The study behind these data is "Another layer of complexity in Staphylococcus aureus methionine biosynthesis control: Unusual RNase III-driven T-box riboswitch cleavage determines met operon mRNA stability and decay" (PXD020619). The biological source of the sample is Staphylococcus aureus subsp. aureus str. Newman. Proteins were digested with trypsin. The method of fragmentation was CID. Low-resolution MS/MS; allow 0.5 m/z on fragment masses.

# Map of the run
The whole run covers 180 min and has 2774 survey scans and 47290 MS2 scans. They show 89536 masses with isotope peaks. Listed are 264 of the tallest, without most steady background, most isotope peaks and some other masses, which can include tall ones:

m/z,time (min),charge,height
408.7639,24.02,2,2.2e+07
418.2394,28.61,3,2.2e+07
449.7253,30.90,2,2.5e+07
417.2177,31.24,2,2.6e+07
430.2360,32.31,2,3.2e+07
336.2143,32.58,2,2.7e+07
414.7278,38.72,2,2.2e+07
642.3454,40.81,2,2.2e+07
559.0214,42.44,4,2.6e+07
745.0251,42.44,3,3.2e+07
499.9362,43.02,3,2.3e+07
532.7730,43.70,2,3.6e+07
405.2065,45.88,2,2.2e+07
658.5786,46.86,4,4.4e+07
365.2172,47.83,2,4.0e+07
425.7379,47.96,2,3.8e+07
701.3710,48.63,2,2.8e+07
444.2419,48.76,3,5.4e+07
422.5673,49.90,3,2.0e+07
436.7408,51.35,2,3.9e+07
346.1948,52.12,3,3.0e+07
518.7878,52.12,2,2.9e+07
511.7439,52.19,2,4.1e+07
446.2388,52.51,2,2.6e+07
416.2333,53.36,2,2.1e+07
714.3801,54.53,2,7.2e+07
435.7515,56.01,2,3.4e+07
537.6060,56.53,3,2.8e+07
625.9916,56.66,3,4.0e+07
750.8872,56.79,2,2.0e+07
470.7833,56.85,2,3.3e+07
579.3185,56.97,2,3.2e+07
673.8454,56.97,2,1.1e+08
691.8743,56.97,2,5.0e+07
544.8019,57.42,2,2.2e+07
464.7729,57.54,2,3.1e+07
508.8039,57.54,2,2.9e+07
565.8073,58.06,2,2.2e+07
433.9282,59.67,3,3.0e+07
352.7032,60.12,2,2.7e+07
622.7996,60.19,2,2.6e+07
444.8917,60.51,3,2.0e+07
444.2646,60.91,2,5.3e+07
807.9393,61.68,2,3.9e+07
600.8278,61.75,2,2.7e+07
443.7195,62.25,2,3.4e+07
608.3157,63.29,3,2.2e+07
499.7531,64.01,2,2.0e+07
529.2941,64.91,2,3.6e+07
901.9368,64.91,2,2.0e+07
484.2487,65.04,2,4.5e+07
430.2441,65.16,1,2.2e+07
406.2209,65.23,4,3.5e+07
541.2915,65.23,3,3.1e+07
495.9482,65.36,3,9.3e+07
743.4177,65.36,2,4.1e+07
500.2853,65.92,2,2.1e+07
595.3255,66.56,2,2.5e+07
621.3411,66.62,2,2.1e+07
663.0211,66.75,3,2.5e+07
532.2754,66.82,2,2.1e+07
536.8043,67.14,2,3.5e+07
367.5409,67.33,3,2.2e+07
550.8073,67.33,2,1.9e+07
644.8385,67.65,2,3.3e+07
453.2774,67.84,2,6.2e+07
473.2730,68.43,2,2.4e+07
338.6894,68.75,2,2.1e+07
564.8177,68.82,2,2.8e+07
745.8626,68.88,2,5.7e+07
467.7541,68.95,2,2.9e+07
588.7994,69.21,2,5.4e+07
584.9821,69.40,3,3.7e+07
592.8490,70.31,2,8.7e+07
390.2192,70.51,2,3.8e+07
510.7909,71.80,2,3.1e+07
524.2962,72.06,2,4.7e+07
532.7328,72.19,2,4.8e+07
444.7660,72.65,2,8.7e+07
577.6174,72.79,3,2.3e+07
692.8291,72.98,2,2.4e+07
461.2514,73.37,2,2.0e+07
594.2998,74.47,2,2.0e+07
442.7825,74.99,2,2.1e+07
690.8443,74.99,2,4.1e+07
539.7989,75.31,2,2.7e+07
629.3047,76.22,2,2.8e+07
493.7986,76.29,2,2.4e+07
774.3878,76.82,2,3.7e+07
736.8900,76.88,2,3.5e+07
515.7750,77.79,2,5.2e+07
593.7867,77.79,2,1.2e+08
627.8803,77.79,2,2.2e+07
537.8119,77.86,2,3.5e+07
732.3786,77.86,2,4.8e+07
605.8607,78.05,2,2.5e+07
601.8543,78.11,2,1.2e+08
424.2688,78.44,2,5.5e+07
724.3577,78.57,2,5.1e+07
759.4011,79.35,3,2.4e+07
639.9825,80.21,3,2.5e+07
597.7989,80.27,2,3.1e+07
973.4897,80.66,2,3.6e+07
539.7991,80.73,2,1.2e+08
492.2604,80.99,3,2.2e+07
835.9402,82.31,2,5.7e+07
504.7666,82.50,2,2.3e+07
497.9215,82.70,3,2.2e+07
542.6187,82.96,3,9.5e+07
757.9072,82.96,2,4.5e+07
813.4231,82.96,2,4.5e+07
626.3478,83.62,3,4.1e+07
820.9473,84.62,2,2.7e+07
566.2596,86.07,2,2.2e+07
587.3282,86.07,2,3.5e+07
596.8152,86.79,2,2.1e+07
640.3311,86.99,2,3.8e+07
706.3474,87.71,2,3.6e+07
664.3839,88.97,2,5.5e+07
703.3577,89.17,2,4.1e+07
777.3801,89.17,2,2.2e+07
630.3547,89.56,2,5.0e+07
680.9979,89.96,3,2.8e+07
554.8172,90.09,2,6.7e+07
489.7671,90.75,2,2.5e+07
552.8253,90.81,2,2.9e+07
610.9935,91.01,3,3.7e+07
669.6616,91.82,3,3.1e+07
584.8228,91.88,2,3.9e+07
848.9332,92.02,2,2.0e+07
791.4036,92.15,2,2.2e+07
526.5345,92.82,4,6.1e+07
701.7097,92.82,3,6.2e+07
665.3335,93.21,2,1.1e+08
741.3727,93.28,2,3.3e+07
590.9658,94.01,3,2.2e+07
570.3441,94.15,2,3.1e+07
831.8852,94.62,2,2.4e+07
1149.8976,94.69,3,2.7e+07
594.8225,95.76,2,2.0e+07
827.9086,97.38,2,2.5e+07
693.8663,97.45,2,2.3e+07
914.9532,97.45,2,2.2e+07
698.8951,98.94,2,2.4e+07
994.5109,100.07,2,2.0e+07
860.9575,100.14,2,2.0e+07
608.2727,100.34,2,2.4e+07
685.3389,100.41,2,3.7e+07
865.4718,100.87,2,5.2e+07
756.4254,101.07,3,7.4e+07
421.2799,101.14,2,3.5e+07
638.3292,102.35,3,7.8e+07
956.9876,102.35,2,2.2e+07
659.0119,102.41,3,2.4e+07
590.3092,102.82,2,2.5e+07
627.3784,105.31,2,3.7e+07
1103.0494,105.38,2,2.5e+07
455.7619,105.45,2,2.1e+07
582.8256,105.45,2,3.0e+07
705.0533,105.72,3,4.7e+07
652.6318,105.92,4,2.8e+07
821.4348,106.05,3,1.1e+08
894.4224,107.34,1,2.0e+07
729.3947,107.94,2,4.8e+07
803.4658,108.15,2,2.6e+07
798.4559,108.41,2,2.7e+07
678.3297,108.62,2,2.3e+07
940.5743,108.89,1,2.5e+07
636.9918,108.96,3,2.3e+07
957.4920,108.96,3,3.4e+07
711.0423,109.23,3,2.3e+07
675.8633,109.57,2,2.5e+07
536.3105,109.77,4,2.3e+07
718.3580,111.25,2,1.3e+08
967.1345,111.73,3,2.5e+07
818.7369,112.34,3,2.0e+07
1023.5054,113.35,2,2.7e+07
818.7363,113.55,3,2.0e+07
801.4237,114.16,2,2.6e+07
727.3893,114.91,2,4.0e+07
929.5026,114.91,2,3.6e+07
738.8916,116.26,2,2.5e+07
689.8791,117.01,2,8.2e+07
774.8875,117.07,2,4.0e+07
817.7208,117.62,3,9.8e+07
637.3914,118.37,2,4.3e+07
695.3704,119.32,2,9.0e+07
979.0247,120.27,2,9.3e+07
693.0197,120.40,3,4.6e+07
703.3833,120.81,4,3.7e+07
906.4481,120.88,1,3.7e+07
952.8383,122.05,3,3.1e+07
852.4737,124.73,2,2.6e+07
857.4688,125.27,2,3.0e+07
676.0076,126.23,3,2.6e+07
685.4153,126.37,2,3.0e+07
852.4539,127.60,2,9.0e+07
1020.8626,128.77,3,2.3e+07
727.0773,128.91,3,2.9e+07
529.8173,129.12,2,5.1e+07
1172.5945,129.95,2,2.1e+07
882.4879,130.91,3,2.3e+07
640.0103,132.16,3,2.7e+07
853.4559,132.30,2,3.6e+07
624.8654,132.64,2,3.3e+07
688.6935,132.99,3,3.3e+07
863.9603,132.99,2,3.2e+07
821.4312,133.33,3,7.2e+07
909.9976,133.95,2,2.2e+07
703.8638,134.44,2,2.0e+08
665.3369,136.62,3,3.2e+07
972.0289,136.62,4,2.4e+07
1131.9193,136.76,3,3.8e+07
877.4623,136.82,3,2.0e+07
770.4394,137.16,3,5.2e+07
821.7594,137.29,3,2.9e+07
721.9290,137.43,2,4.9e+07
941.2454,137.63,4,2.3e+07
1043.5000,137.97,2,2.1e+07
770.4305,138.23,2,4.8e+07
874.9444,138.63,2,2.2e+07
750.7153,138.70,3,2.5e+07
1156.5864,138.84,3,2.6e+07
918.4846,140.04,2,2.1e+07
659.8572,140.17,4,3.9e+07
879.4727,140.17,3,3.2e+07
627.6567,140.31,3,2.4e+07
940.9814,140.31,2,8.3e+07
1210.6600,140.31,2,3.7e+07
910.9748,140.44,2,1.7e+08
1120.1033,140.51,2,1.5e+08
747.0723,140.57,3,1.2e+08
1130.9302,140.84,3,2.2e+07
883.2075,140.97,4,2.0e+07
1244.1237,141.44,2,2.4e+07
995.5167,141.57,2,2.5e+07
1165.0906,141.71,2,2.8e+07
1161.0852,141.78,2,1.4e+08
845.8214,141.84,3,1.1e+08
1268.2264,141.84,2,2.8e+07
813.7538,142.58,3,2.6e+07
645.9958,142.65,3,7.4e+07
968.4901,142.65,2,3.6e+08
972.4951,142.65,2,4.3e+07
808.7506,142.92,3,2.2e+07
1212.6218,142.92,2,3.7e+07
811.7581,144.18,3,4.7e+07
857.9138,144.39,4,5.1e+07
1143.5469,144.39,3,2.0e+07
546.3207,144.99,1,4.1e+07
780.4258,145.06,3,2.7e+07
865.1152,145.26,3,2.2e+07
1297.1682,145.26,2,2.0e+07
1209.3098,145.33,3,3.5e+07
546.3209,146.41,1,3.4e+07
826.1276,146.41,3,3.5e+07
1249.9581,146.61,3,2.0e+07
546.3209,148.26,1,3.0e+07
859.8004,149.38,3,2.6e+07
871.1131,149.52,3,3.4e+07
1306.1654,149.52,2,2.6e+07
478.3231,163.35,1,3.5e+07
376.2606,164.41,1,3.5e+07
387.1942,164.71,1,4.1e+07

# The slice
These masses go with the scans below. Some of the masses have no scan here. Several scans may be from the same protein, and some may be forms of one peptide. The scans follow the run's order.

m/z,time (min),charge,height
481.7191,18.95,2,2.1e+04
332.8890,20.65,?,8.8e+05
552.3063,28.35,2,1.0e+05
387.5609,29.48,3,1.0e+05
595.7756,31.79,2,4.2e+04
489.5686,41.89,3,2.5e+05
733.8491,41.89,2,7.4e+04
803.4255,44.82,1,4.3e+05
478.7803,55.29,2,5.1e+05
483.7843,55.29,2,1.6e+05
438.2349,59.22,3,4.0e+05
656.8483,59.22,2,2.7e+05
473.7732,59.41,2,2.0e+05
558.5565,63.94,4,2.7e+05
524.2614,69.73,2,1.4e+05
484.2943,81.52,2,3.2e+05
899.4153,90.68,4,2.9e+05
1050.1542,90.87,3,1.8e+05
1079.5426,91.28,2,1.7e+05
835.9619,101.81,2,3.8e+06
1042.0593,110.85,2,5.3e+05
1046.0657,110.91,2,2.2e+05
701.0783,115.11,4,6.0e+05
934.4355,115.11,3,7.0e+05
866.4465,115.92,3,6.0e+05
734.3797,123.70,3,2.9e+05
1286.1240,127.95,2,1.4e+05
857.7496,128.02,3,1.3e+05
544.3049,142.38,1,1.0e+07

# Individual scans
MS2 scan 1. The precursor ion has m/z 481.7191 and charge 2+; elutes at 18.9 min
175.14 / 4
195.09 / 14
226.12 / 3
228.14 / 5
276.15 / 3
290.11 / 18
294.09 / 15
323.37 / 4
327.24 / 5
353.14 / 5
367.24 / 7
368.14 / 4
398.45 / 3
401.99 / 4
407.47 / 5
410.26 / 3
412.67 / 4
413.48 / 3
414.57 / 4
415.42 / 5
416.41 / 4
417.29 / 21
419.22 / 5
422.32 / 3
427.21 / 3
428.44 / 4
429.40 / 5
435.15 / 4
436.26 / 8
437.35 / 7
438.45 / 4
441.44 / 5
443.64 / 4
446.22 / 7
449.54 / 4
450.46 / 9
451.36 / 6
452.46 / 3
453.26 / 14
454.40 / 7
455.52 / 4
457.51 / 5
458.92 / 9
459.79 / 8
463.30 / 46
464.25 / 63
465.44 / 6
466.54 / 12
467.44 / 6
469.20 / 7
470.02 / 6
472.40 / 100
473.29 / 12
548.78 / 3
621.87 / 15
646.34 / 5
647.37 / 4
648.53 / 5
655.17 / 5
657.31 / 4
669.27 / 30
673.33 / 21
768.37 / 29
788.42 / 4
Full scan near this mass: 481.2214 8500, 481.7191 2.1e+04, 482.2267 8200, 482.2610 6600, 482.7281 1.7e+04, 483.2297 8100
Candidate: GHVYTDDR [99%]
Source protein: Organic hydroperoxide resistance protein-like (SAV0828, Q99VH8)
Annotation:
mz,ion
175.14,y1
195.09,b2
276.15,b3-H2O
290.11,y2
294.09,b3
453.26,y7++
472.40,precursor-H2O++
669.27,y5
673.33,b6
768.37,y6
788.42,b7

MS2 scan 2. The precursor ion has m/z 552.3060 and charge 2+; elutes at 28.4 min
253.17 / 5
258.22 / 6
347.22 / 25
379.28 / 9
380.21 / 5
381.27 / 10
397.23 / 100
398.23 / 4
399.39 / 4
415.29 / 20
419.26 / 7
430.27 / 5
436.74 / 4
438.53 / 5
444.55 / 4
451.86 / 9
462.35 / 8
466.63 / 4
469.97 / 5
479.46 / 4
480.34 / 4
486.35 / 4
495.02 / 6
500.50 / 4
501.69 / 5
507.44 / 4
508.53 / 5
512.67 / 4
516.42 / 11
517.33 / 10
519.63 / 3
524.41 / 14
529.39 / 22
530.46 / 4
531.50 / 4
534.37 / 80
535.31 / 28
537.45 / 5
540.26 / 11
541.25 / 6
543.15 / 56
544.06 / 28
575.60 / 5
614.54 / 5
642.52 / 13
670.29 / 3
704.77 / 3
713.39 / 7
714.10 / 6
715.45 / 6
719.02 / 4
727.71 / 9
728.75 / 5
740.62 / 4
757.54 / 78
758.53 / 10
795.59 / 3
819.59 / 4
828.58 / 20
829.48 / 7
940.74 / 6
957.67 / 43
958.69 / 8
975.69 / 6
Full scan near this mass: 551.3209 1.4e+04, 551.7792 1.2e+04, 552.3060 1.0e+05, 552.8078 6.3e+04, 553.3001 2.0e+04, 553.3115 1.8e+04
Candidate: RSSVVIDAEK [85%]
Source protein: Lysostaphin resistance protein A (lyrA, A0A0H3KA40)
Annotation:
mz,ion
258.22,y2-H2O
347.22,y3
379.28,b7++
430.27,b4
462.35,y4
529.39,b5
530.46,b5 13C
543.15,precursor-H2O++
614.54,a6
642.52,b6
757.54,b7
758.53,b7 13C
828.58,b8
829.48,b8 13C
957.67,b9
958.69,b9 13C

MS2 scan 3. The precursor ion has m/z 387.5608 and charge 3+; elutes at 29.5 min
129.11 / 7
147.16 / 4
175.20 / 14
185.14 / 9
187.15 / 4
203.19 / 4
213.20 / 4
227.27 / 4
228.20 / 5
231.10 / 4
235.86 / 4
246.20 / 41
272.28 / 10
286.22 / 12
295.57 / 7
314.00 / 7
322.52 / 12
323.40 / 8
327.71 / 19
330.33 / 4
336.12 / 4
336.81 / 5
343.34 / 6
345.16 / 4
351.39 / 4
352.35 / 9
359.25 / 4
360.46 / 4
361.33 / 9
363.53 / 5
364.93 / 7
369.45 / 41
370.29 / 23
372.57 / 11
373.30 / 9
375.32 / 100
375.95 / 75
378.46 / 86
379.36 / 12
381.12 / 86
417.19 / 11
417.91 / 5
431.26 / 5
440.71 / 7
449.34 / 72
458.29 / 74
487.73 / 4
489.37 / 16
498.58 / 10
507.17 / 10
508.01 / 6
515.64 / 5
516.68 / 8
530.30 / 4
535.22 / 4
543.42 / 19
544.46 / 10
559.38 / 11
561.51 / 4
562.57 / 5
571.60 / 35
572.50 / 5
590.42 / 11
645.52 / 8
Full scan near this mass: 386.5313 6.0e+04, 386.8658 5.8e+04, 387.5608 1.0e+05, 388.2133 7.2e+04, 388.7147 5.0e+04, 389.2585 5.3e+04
Candidate: none found

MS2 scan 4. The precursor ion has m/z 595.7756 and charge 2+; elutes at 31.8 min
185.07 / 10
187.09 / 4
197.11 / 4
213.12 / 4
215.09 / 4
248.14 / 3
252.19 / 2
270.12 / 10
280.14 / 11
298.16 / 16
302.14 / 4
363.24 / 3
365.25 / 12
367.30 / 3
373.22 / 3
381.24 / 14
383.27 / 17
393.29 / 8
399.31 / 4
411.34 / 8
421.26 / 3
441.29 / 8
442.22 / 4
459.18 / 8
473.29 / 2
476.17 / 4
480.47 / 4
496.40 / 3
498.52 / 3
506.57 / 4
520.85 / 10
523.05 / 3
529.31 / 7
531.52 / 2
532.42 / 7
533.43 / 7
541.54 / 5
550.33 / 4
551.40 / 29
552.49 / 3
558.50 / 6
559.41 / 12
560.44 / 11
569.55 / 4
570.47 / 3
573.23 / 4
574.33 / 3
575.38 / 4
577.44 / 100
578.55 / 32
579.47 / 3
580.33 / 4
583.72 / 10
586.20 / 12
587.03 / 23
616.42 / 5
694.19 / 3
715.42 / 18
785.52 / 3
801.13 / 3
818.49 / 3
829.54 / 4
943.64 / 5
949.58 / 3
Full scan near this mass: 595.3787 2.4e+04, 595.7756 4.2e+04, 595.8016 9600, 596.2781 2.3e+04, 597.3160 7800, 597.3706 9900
Candidate: KIMNEVNNND [90%]
Source protein: 3-methyl-2-oxobutanoate hydroxymethyltransferase (panB, A6QK86)
Annotation:
mz,ion
248.14,y2
373.22,b3
476.17,y4
575.38,y5
587.03,precursor-H2O++
616.42,b5
715.42,b6
829.54,b7
943.64,b8

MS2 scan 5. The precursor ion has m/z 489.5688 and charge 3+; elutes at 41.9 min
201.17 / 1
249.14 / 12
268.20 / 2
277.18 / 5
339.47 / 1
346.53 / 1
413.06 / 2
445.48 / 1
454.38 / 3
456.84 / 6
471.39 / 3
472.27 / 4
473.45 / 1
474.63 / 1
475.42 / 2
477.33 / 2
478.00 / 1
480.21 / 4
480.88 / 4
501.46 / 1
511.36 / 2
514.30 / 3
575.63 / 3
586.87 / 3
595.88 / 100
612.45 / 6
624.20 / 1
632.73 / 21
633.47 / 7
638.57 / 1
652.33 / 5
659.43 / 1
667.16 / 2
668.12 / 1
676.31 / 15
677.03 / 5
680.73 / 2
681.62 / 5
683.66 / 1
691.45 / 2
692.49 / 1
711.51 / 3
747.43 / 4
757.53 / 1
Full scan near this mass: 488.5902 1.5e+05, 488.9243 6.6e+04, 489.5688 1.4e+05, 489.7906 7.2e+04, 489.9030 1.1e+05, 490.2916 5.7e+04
Candidate: YIYDSGQQHVEK [99%]
Source protein: UDP-N-acetylmuramoyl-tripeptide--D-alanyl-D-alanine ligase (murF, A0A0H3KHX6)
Annotation:
mz,ion
249.14,a2
277.18,b2
456.84,y8++
514.30,y9++
595.88,y10++

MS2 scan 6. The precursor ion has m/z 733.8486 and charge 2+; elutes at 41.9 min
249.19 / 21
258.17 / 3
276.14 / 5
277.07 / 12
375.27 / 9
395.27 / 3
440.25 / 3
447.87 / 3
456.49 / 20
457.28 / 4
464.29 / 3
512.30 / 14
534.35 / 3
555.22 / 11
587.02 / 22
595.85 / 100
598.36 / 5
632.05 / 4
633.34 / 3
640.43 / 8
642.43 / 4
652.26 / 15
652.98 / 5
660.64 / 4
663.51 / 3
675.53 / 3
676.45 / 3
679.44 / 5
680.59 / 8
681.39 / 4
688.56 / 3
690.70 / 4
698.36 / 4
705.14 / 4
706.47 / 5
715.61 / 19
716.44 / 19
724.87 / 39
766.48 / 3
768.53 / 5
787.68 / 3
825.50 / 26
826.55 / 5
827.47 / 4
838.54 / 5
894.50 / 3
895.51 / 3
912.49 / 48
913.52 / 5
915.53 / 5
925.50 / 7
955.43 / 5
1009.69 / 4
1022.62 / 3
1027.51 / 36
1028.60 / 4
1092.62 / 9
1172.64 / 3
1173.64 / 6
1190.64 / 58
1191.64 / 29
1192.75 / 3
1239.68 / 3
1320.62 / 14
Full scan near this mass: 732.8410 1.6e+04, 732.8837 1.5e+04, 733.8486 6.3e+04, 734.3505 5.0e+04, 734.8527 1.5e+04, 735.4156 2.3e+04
Candidate: YIYDSGQQHVEK [99%]
Source protein: UDP-N-acetylmuramoyl-tripeptide--D-alanyl-D-alanine ligase (murF, A0A0H3KHX6)
Annotation:
mz,ion
249.19,a2
258.17,y2-H2O
276.14,y2
277.07,b2
375.27,y3
440.25,b3
512.30,y4
555.22,b4
587.02,y10-H2O++
595.85,y10++
640.43,y5
642.43,b5
724.87,precursor-H2O++
768.53,y6
825.50,y7
826.55,y7 13C
894.50,y8-H2O
912.49,y8
913.52,y8 13C
955.43,b8
1027.51,y9
1028.60,y9 13C
1092.62,b9
1172.64,y10-H2O
1190.64,y10
1320.62,b11

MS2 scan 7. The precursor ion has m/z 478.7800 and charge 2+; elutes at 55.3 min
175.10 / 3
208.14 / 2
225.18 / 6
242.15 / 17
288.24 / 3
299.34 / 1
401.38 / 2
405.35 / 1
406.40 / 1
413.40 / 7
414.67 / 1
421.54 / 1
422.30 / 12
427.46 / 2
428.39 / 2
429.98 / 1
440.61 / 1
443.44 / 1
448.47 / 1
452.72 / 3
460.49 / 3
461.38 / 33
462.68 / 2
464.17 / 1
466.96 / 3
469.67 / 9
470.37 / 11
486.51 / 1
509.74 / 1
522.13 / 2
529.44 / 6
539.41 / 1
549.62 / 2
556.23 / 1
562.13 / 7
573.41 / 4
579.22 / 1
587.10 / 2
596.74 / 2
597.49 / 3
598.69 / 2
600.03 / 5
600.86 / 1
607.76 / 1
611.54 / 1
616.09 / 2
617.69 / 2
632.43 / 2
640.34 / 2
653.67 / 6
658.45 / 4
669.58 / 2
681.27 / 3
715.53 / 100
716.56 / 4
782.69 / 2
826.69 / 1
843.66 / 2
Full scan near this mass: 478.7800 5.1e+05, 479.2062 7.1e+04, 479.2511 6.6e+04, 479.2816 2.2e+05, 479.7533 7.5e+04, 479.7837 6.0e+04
Candidate: LQGEQLLR [99%]
Source protein: Capsular polysaccharide synthesis enzyme CapF (capF, A0A0H3KDF0)
Annotation:
mz,ion
175.10,y1
225.18,b2-NH3
242.15,b2
288.24,y2
401.38,y3
422.30,y7++
469.67,precursor-H2O++
529.44,y4
640.34,y5-H2O
658.45,y5
715.53,y6
716.56,y6 13C

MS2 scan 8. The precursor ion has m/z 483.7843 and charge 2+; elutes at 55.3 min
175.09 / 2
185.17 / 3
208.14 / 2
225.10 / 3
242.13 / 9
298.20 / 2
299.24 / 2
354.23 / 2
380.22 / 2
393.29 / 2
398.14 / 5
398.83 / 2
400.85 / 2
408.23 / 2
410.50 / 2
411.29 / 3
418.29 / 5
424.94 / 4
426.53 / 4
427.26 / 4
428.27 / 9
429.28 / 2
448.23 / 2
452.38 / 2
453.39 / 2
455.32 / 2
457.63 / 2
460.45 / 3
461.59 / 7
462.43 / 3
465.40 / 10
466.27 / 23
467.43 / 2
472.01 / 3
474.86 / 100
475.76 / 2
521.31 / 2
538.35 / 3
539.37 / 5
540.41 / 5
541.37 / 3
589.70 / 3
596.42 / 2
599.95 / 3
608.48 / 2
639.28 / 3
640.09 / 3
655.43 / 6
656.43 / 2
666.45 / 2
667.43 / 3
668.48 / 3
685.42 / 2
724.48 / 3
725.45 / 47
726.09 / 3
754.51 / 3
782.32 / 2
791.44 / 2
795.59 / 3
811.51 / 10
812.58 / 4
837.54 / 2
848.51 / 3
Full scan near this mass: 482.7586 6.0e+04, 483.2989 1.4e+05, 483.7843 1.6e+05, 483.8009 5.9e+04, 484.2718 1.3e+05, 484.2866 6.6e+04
Relative to scan 7, the neutral mass is about 10.01 Da heavier. Shared peaks include that scan's b2. Moved by the same mass: scan 7's y1 to 185.17, y2 to 298.20, y6 to 725.45.
Candidate: LQGEQLLR(+10.01) [99%]
Source protein: Capsular polysaccharide synthesis enzyme CapF (capF, A0A0H3KDF0)
Annotation:
mz,ion
185.17,y1
225.10,b2-NH3
242.13,b2
298.20,y2
299.24,b3
393.29,y3-H2O
428.27,b4
429.28,b4 13C
474.86,precursor-H2O++
538.35,b5-H2O
725.45,y6

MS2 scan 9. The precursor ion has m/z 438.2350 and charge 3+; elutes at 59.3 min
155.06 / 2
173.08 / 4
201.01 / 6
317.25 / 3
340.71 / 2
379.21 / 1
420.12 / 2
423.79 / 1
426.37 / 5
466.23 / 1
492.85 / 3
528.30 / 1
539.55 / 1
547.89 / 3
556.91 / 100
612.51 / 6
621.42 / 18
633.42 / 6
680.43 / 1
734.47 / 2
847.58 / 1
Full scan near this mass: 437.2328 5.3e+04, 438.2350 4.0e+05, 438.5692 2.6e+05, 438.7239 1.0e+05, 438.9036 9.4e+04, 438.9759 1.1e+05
Candidate: AEGAHITPFIEK [99%]
Source protein: 3-methyl-2-oxobutanoate hydroxymethyltransferase (panB, A6QK86)
Annotation:
mz,ion
173.08,a2
201.01,b2
317.25,y5++
466.23,b5
492.85,y8++
547.89,y10-H2O++
556.91,y10++
612.51,y11-H2O++
621.42,y11++
633.42,y5
680.43,b7
734.47,y6
847.58,y7

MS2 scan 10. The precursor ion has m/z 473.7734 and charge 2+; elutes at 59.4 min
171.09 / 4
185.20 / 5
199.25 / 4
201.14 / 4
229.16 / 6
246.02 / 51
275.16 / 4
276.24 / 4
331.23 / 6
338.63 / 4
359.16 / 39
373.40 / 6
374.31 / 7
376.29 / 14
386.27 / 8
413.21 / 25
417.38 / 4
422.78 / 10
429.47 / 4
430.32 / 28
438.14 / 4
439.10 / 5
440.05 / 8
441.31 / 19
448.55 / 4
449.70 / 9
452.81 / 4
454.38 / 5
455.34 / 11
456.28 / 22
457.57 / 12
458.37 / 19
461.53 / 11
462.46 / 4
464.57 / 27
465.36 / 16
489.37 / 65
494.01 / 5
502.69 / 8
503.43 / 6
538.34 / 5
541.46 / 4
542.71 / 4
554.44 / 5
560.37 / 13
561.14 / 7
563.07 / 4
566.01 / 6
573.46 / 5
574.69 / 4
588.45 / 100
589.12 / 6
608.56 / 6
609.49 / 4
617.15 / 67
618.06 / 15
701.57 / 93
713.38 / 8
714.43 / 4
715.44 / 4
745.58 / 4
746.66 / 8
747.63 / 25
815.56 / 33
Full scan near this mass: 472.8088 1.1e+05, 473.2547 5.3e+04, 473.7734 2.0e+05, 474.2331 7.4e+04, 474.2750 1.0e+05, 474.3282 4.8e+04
Candidate: MNIVITGAK [99%]
Source protein: Capsular polysaccharide synthesis enzyme CapF (capF, A0A0H3KDF0)
Annotation:
mz,ion
201.14,y2-NH3
229.16,b2-NH3
246.02,b2
275.16,y3
331.23,a3
359.16,b3
376.29,y4
430.32,a4
441.31,b4-NH3
458.37,b4
489.37,y5
554.44,b5-NH3
588.45,y6
701.57,y7
815.56,y8

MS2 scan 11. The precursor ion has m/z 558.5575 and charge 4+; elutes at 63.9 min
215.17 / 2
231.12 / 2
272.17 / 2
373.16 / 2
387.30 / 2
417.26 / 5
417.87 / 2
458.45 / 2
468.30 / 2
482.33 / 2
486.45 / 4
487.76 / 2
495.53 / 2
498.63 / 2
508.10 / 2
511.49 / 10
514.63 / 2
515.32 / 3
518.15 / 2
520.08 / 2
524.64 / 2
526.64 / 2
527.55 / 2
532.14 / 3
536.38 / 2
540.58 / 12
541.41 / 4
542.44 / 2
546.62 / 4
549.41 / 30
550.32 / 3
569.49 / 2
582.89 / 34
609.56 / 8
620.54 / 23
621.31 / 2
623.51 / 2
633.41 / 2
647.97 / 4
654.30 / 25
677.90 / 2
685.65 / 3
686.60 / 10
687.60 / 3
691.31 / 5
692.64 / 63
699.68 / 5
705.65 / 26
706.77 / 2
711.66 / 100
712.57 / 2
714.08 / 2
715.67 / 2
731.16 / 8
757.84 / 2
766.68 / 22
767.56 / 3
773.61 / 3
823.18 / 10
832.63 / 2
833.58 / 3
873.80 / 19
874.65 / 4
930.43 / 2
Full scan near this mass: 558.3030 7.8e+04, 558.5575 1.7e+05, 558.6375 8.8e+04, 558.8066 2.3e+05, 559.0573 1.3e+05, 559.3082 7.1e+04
Candidate: VGDTITLASRPASEPLQGYKK [99%]
Source protein: Elongation factor 4 (lepA, A6QHC7)
Annotation:
mz,ion
272.17,b3
373.16,b4
417.26,y7++
468.30,b5-H2O
486.45,b5
511.49,y14+++
549.41,y15+++
582.89,y16+++ or b12-H2O++
609.56,y11++
620.54,y17+++
623.51,y5
654.30,y18+++
692.64,y19+++
705.65,y20-H2O+++
711.66,y20+++
731.16,y13++
766.68,y14++
823.18,y15++
833.58,y7
873.80,y16++

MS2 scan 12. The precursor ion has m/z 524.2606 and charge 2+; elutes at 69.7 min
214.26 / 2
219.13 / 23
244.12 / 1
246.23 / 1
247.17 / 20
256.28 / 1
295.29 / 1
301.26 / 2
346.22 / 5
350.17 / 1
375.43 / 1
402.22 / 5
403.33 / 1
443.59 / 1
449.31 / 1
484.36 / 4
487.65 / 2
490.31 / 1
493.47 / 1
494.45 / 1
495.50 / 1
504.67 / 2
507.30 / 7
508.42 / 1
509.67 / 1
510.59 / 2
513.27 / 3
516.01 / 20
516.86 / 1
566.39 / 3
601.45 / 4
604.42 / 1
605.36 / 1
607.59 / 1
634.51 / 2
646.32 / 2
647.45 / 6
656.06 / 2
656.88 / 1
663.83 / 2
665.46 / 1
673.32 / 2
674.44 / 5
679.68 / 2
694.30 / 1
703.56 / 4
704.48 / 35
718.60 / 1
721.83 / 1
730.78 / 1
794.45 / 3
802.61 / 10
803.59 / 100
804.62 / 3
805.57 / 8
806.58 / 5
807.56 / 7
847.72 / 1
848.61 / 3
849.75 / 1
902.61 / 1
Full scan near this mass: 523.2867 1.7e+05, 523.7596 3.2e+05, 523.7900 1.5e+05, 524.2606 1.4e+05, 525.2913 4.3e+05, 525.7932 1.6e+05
Candidate: LMQNGEEVK [90%]
Source protein: Arginine--tRNA ligase (argS, A0A7Z1MX88)
Annotation:
mz,ion
673.32,b6
802.61,b7
803.59,y7
804.62,y7 13C

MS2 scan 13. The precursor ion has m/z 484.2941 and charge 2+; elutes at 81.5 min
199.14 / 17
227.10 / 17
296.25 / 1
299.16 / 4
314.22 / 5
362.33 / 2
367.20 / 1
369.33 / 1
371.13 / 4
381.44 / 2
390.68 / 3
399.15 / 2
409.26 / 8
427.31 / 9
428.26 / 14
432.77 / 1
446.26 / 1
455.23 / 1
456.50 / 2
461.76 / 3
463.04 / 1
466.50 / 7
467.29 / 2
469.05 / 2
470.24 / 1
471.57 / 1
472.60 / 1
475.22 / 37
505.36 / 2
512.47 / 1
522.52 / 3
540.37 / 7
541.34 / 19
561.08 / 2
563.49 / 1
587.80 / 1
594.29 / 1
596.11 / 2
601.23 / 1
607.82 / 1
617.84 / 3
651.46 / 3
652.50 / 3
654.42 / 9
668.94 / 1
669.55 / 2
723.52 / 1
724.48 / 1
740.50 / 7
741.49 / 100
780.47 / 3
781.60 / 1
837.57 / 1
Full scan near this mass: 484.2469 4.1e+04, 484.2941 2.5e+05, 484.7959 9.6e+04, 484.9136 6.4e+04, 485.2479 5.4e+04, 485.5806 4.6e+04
Candidate: IITIVNER(+10.01) [55%] or IITVINER(+10.01) [40%]
Source protein: Mini-ribonuclease 3 (mrnC, A0A0H3KEL2), if the peptide is right
Annotation, taking the likeliest candidate:
mz,ion
199.14,a2
227.10,b2
314.22,y2
371.13,y6++
428.26,y3
475.22,precursor-H2O++
522.52,b5-H2O
540.37,b5
654.42,b6
741.49,y6

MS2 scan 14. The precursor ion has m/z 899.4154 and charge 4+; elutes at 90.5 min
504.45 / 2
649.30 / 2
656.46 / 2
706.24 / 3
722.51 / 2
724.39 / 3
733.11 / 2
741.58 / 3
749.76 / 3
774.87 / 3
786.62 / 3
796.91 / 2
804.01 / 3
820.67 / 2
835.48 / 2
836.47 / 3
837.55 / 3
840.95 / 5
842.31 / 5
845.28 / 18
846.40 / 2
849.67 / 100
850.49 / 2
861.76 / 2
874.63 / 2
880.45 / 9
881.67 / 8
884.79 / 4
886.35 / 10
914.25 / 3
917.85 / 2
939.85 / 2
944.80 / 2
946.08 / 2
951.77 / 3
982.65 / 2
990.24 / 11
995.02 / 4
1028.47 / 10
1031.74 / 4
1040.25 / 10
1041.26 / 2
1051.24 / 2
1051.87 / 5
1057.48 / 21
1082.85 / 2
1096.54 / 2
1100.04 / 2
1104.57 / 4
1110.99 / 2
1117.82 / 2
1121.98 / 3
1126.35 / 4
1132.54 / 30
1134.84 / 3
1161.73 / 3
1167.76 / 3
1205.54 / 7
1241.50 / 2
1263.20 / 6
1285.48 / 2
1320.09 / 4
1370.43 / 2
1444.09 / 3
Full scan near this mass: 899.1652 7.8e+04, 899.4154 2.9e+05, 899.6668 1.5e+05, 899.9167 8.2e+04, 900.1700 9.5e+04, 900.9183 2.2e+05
Candidate: QAPQSDDLTNDSNEDEIEQSLKEPVTYKEDR at M+1 [80%] or QAPQSDDLTNDSN(+0.98)EDEIEQSLKEPVTYKEDR [10%]
Source protein: Lysostaphin resistance protein A (lyrA, A0A0H3KA40)
Annotation, taking the likeliest candidate:
mz,ion
880.45,b16++ or y22+++
982.65,y16++
990.24,y25+++ or y8-NH3
1028.47,y26+++
1040.25,y17++
1057.48,y27+++
1104.57,y18++
1132.54,y29+++
1161.73,y19++
1370.43,y23++

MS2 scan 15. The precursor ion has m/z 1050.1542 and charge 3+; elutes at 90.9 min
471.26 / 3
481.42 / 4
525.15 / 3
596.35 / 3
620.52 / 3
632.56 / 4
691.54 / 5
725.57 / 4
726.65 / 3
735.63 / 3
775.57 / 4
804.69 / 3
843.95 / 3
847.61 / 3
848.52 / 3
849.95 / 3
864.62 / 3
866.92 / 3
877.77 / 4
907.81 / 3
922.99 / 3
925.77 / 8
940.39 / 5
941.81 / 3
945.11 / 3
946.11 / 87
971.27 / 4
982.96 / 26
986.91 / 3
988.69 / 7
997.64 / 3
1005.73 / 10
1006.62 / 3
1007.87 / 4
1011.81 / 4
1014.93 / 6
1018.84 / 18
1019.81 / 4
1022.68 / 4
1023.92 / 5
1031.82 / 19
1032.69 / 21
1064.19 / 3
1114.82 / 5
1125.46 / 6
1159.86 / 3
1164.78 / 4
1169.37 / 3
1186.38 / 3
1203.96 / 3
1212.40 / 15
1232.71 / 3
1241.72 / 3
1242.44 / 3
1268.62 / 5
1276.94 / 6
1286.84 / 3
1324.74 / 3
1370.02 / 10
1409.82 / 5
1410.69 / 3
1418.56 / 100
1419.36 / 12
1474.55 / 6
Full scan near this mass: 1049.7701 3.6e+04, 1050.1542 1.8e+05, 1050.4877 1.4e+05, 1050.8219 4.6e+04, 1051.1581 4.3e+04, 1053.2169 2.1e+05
Candidate: LAQPGEESSNVWNN(+0.98)AGTGHSALC(+57.02)ELNYTK [30%] or LAQPGEESSNVWN(+0.98)NAGTGHSALC(+57.02)ELNYTK [30%] or LAQPGEESSN(+0.98)VWNNAGTGHSALC(+57.02)ELNYTK [15%] or LAQPGEESSNVWNNAGTGHSALC(+57.02)ELNYTK at M+1 [10%]
Source protein: Probable malate:quinone oxidoreductase (mqo, A0A0H3KA63), if the peptide is right
Annotation, taking the likeliest candidate:
mz,ion
525.15,y4
596.35,b6
925.77,y17++
946.11,y26+++
982.96,y27-H2O+++
1018.84,y18++
1212.40,y22++
1370.02,y25++ or b26++
1418.56,y26++

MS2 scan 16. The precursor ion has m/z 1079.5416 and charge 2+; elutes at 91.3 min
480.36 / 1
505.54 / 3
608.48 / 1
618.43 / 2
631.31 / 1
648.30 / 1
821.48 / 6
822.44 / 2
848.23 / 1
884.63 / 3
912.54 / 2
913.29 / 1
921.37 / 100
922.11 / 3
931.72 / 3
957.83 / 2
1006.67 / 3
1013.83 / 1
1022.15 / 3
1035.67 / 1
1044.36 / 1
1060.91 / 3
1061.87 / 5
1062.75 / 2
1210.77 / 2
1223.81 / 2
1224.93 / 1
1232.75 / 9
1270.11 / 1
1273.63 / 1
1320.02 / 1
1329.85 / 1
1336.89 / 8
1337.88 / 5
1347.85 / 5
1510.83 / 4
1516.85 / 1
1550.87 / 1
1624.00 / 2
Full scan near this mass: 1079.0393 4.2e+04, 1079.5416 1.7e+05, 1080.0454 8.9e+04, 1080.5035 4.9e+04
Candidate: DNGTFIYDGDEPLLKPHVK [99%]
Source protein: UDP-N-acetylmuramoyl-tripeptide--D-alanyl-D-alanine ligase (murF, A0A0H3KHX6)
Annotation:
mz,ion
480.36,y4
608.48,y5
931.72,y8
1006.67,b18++
1022.15,y18++
1060.91,y9
1232.75,y11
1329.85,y12-H2O
1347.85,y12
1510.83,y13

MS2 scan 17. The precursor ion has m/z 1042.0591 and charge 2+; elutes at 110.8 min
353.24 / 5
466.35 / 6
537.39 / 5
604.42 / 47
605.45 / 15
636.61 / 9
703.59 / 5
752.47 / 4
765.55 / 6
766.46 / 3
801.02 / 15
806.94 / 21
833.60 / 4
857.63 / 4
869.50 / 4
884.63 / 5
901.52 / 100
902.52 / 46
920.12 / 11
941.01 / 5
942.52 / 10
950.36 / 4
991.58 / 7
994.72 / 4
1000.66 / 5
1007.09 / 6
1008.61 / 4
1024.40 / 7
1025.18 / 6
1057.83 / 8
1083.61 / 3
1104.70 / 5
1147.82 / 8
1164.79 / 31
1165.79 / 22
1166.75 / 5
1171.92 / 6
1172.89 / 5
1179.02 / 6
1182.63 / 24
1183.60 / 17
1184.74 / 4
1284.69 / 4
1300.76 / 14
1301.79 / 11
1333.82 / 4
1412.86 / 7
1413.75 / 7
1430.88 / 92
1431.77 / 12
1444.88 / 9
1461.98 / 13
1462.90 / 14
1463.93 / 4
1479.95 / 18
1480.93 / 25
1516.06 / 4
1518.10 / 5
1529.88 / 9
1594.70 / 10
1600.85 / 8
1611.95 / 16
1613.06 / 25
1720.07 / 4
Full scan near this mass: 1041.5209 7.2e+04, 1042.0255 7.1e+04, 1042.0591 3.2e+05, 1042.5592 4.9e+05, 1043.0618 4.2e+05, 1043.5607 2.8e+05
Candidate: AIEGTPTIENGVPTVPNVFK [99%]
Source protein: Capsular polysaccharide synthesis enzyme CapF (capF, A0A0H3KDF0)
Annotation:
mz,ion
353.24,b4-H2O
604.42,y5
605.45,y5 13C
703.59,y6
765.55,b8-H2O
901.52,y8
902.52,y8 13C
941.01,y18-H2O++
1000.66,y9
1008.61,b10-H2O
1083.61,b11
1164.79,b12-H2O
1165.79,b12-H2O 13C
1182.63,b12
1183.60,b12 13C
1300.76,y12
1301.79,y12 13C
1413.75,y13
1462.90,b15-NH3
1463.93,b15-NH3 13C
1479.95,b15
1611.95,y15

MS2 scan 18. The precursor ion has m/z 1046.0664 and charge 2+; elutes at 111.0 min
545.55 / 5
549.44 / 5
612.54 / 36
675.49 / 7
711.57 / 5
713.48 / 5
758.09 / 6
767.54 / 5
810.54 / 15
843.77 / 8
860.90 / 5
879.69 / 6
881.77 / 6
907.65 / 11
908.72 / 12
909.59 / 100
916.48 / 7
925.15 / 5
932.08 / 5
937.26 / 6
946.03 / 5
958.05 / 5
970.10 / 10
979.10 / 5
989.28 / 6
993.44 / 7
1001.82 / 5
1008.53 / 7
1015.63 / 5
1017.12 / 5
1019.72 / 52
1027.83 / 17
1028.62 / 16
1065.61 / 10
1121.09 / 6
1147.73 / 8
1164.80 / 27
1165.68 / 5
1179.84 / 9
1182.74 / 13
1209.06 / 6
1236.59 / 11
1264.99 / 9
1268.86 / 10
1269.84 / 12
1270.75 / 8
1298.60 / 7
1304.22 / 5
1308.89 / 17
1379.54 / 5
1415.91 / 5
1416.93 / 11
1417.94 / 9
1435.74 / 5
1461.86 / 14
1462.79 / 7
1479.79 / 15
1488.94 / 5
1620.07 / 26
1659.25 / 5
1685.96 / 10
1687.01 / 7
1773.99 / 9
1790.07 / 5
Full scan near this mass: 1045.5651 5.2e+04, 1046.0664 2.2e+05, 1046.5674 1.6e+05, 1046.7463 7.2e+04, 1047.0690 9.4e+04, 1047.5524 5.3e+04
Compared with scan 17, this peptide measures about 8.01 Da heavier. Recurring here: that scan's b12 and b15. Shifted by that mass: scan 17's y5 to 612.54, y6 to 711.57, y8 to 909.59, y12 to 1308.89, y15 to 1620.07.
Candidate: AIEGTPTIENGVPTVPNVFK(+8.01) [99%]
Source protein: Capsular polysaccharide synthesis enzyme CapF (capF, A0A0H3KDF0)
Annotation:
mz,ion
612.54,y5
711.57,y6
810.54,y15++
909.59,y8
1065.61,y10 or b11-H2O
1164.80,b12-H2O
1179.84,y11
1182.74,b12
1308.89,y12
1461.86,b15-H2O
1479.79,b15
1620.07,y15
1790.07,b18

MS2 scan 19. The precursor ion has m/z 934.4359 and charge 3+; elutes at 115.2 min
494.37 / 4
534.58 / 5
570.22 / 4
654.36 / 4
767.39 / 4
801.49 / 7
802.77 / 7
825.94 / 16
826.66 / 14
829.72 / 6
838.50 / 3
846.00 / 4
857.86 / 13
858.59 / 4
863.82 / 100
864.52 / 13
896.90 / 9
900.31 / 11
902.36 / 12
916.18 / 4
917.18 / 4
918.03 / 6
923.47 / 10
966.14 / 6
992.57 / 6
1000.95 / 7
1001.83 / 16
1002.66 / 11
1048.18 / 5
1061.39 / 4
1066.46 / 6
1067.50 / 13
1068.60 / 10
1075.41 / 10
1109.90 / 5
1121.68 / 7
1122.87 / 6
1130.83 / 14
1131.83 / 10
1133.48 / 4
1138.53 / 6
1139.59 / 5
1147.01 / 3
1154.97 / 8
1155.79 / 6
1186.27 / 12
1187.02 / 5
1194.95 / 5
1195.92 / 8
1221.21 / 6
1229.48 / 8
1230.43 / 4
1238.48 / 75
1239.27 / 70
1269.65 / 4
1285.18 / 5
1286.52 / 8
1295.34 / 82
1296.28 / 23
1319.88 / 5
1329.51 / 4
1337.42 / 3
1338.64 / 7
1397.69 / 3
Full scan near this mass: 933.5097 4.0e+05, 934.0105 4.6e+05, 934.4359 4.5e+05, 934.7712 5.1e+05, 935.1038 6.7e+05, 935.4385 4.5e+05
Candidate: NVISQEEAEKYLQMAHEFC(+57.02)PYSK [99%]
Source protein: Organic hydroperoxide resistance protein-like (SAV0828, Q99VH8)
Annotation:
mz,ion
494.37,y4
801.49,y6
825.94,y20+++
863.82,y21+++
966.14,y15++
1000.95,b17++
1001.83,y16++
1067.50,y8
1068.60,y8 13C
1130.83,y18++
1138.53,y9
1139.59,y9 13C
1154.97,b19++
1238.48,y20++
1269.65,y10
1397.69,y11

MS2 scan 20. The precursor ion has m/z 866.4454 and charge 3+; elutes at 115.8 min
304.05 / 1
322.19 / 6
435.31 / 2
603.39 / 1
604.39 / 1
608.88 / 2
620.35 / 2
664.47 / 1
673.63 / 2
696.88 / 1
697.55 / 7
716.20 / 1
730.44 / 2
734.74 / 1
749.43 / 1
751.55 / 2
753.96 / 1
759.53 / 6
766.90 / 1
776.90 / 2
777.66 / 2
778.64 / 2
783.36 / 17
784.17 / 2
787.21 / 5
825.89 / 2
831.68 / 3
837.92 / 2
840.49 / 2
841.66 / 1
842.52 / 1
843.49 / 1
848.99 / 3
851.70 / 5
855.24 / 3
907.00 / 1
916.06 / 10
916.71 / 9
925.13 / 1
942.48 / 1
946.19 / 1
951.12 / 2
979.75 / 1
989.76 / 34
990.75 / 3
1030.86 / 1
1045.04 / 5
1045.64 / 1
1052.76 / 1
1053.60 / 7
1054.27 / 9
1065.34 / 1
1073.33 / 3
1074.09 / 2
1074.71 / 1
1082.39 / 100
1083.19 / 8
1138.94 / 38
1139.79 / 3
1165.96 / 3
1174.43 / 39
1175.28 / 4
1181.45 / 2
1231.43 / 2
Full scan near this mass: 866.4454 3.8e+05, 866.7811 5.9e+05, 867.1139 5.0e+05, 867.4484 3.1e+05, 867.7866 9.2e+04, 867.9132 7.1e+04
Candidate: SYALGQFEELNENNKYPGLGLIK [50%] or SYAIGQFEELNENNKYPGLGLIK [50%]
Source protein: Uncharacterized protein (NWMN_0141, A0A0H3KA49)
Annotation, taking the likeliest candidate:
mz,ion
322.19,b3
620.35,b6
697.55,y7
730.44,y13++
783.36,y21+++
787.21,y14++
851.70,y15++
916.06,y16++
951.12,b16++
989.76,y17++
1053.60,y18++
1082.39,y19++
1138.94,y20++
1174.43,y21++

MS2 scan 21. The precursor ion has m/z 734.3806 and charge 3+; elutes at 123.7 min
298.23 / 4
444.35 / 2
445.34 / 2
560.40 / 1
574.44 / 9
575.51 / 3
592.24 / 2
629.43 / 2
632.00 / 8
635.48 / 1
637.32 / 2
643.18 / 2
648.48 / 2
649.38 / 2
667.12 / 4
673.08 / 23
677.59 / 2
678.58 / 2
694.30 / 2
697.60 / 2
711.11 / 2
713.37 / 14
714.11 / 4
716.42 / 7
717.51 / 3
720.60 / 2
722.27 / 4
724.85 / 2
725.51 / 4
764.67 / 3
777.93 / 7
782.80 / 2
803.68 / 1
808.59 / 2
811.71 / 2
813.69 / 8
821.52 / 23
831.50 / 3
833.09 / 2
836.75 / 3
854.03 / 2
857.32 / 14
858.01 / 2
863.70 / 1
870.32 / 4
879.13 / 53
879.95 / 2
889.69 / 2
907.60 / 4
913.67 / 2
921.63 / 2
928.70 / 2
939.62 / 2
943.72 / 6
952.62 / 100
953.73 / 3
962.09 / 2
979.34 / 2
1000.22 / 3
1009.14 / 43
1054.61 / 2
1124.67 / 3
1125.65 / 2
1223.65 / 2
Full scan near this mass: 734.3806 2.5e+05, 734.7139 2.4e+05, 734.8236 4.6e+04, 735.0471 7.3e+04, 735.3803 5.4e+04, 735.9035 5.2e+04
Candidate: ALIFDSEYDPYRGVISSIR [99%]
Source protein: Elongation factor 4 (lepA, A6QHC7)
Annotation:
mz,ion
298.23,b3
574.44,y10++
632.00,y11++
673.08,y17+++
713.37,y12++ or y7-H2O
764.67,b13++
777.93,y13++
813.69,b14++
821.52,y14++
879.13,y15++
952.62,y16++
1009.14,y17++

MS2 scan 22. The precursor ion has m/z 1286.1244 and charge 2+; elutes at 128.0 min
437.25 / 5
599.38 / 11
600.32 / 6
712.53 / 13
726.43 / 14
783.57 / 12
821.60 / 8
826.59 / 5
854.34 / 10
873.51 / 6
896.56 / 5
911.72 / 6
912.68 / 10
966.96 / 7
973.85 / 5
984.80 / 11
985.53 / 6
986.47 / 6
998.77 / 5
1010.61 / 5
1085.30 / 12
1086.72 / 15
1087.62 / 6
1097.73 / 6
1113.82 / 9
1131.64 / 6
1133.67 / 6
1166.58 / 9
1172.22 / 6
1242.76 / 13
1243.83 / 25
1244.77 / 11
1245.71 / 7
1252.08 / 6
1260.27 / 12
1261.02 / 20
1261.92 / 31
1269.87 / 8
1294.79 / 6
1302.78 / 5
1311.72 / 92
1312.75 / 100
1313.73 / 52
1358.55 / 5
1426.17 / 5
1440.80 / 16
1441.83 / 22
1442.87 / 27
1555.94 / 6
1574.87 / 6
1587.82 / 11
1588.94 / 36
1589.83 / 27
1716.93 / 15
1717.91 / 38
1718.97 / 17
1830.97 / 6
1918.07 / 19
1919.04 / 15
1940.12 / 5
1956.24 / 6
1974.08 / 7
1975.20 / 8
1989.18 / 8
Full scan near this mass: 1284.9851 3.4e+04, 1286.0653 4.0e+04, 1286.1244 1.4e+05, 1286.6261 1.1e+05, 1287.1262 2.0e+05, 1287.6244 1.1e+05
Candidate: LQLNDASLEFEPESSQALGFGYR [90%]
Source protein: Elongation factor 4 (lepA, A6QHC7)
Annotation:
mz,ion
599.38,y5
712.53,y6
783.57,y7
911.72,y8
984.80,b9
998.77,y9
1113.82,b10-H2O
1131.64,b10
1242.76,b11-H2O
1243.83,b11-NH3
1244.77,b11-NH3 13C
1294.79,y12-NH3
1311.72,y12
1440.80,y13
1555.94,b14-H2O
1587.82,y14
1716.93,y15

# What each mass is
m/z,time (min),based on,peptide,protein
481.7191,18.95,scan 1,GHVYTDDR,SAV0828
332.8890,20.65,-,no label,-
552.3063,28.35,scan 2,RSSVVIDAEK,lyrA
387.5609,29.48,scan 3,no label,-
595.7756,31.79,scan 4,KIMNEVNNND,panB
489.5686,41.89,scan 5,YIYDSGQQHVEK,murF
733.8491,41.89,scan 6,YIYDSGQQHVEK,murF
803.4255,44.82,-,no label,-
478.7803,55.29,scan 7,LQGEQLLR,capF
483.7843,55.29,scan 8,LQGEQLLR(+10.01),capF
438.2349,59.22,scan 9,AEGAHITPFIEK,panB
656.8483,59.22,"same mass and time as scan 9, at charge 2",AEGAHITPFIEK,panB
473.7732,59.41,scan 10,MNIVITGAK,capF
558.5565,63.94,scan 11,VGDTITLASRPASEPLQGYKK,lepA
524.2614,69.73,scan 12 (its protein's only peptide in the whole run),LMQNGEEVK,argS (rests on one peptide)
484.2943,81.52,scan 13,IITIVNER(+10.01) (uncertain),"mrnC, if the peptide is right"
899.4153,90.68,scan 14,QAPQSDDLTNDSNEDEIEQSLKEPVTYKEDR at M+1 (uncertain),lyrA
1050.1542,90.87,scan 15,LAQPGEESSNVWNN(+0.98)AGTGHSALC(+57.02)ELNYTK (only a guess),"mqo, if the peptide is right"
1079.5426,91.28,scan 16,DNGTFIYDGDEPLLKPHVK,murF
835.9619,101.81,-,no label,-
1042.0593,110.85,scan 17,AIEGTPTIENGVPTVPNVFK,capF
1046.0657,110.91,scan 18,AIEGTPTIENGVPTVPNVFK(+8.01),capF
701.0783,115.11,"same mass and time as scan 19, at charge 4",NVISQEEAEKYLQMAHEFC(+57.02)PYSK,SAV0828
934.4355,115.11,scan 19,NVISQEEAEKYLQMAHEFC(+57.02)PYSK,SAV0828
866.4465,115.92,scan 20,SYALGQFEELNENNKYPGLGLIK (I or L uncertain),Uncharacterized protein (A0A0H3KA49)
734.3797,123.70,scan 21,ALIFDSEYDPYRGVISSIR,lepA
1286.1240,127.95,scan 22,LQLNDASLEFEPESSQALGFGYR,lepA
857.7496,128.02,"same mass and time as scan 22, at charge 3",LQLNDASLEFEPESSQALGFGYR,lepA
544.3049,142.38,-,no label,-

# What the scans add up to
- Scans 1 and 19: 2 peptides of Organic hydroperoxide resistance protein-like (SAV0828, Q99VH8). These scans cover residues 17-24 and 102-124 of its 140 residues.
- Scans 2 and 14: 2 peptides of Lysostaphin resistance protein A (lyrA, A0A0H3KA40). These scans cover residues 365-405 of its 419 residues.
- Scans 4 and 9: 2 peptides of 3-methyl-2-oxobutanoate hydroxymethyltransferase (panB, A6QK86). These scans cover residues 113-124 and 263-272 of its 272 residues.
- Scans 5, 6 and 16: 2 peptides of UDP-N-acetylmuramoyl-tripeptide--D-alanyl-D-alanine ligase (murF, A0A0H3KHX6). These scans cover residues 217-235 and 398-409 of its 452 residues.
- Scans 7, 8, 10, 17 and 18: 3 peptides of Capsular polysaccharide synthesis enzyme CapF (capF, A0A0H3KDF0). These scans cover residues 1-9, 108-115 and 183-202 of its 369 residues.
- Scans 11, 21 and 22: 3 peptides of Elongation factor 4 (lepA, A6QHC7). These scans cover residues 202-220, 279-299 and 326-348 of its 607 residues.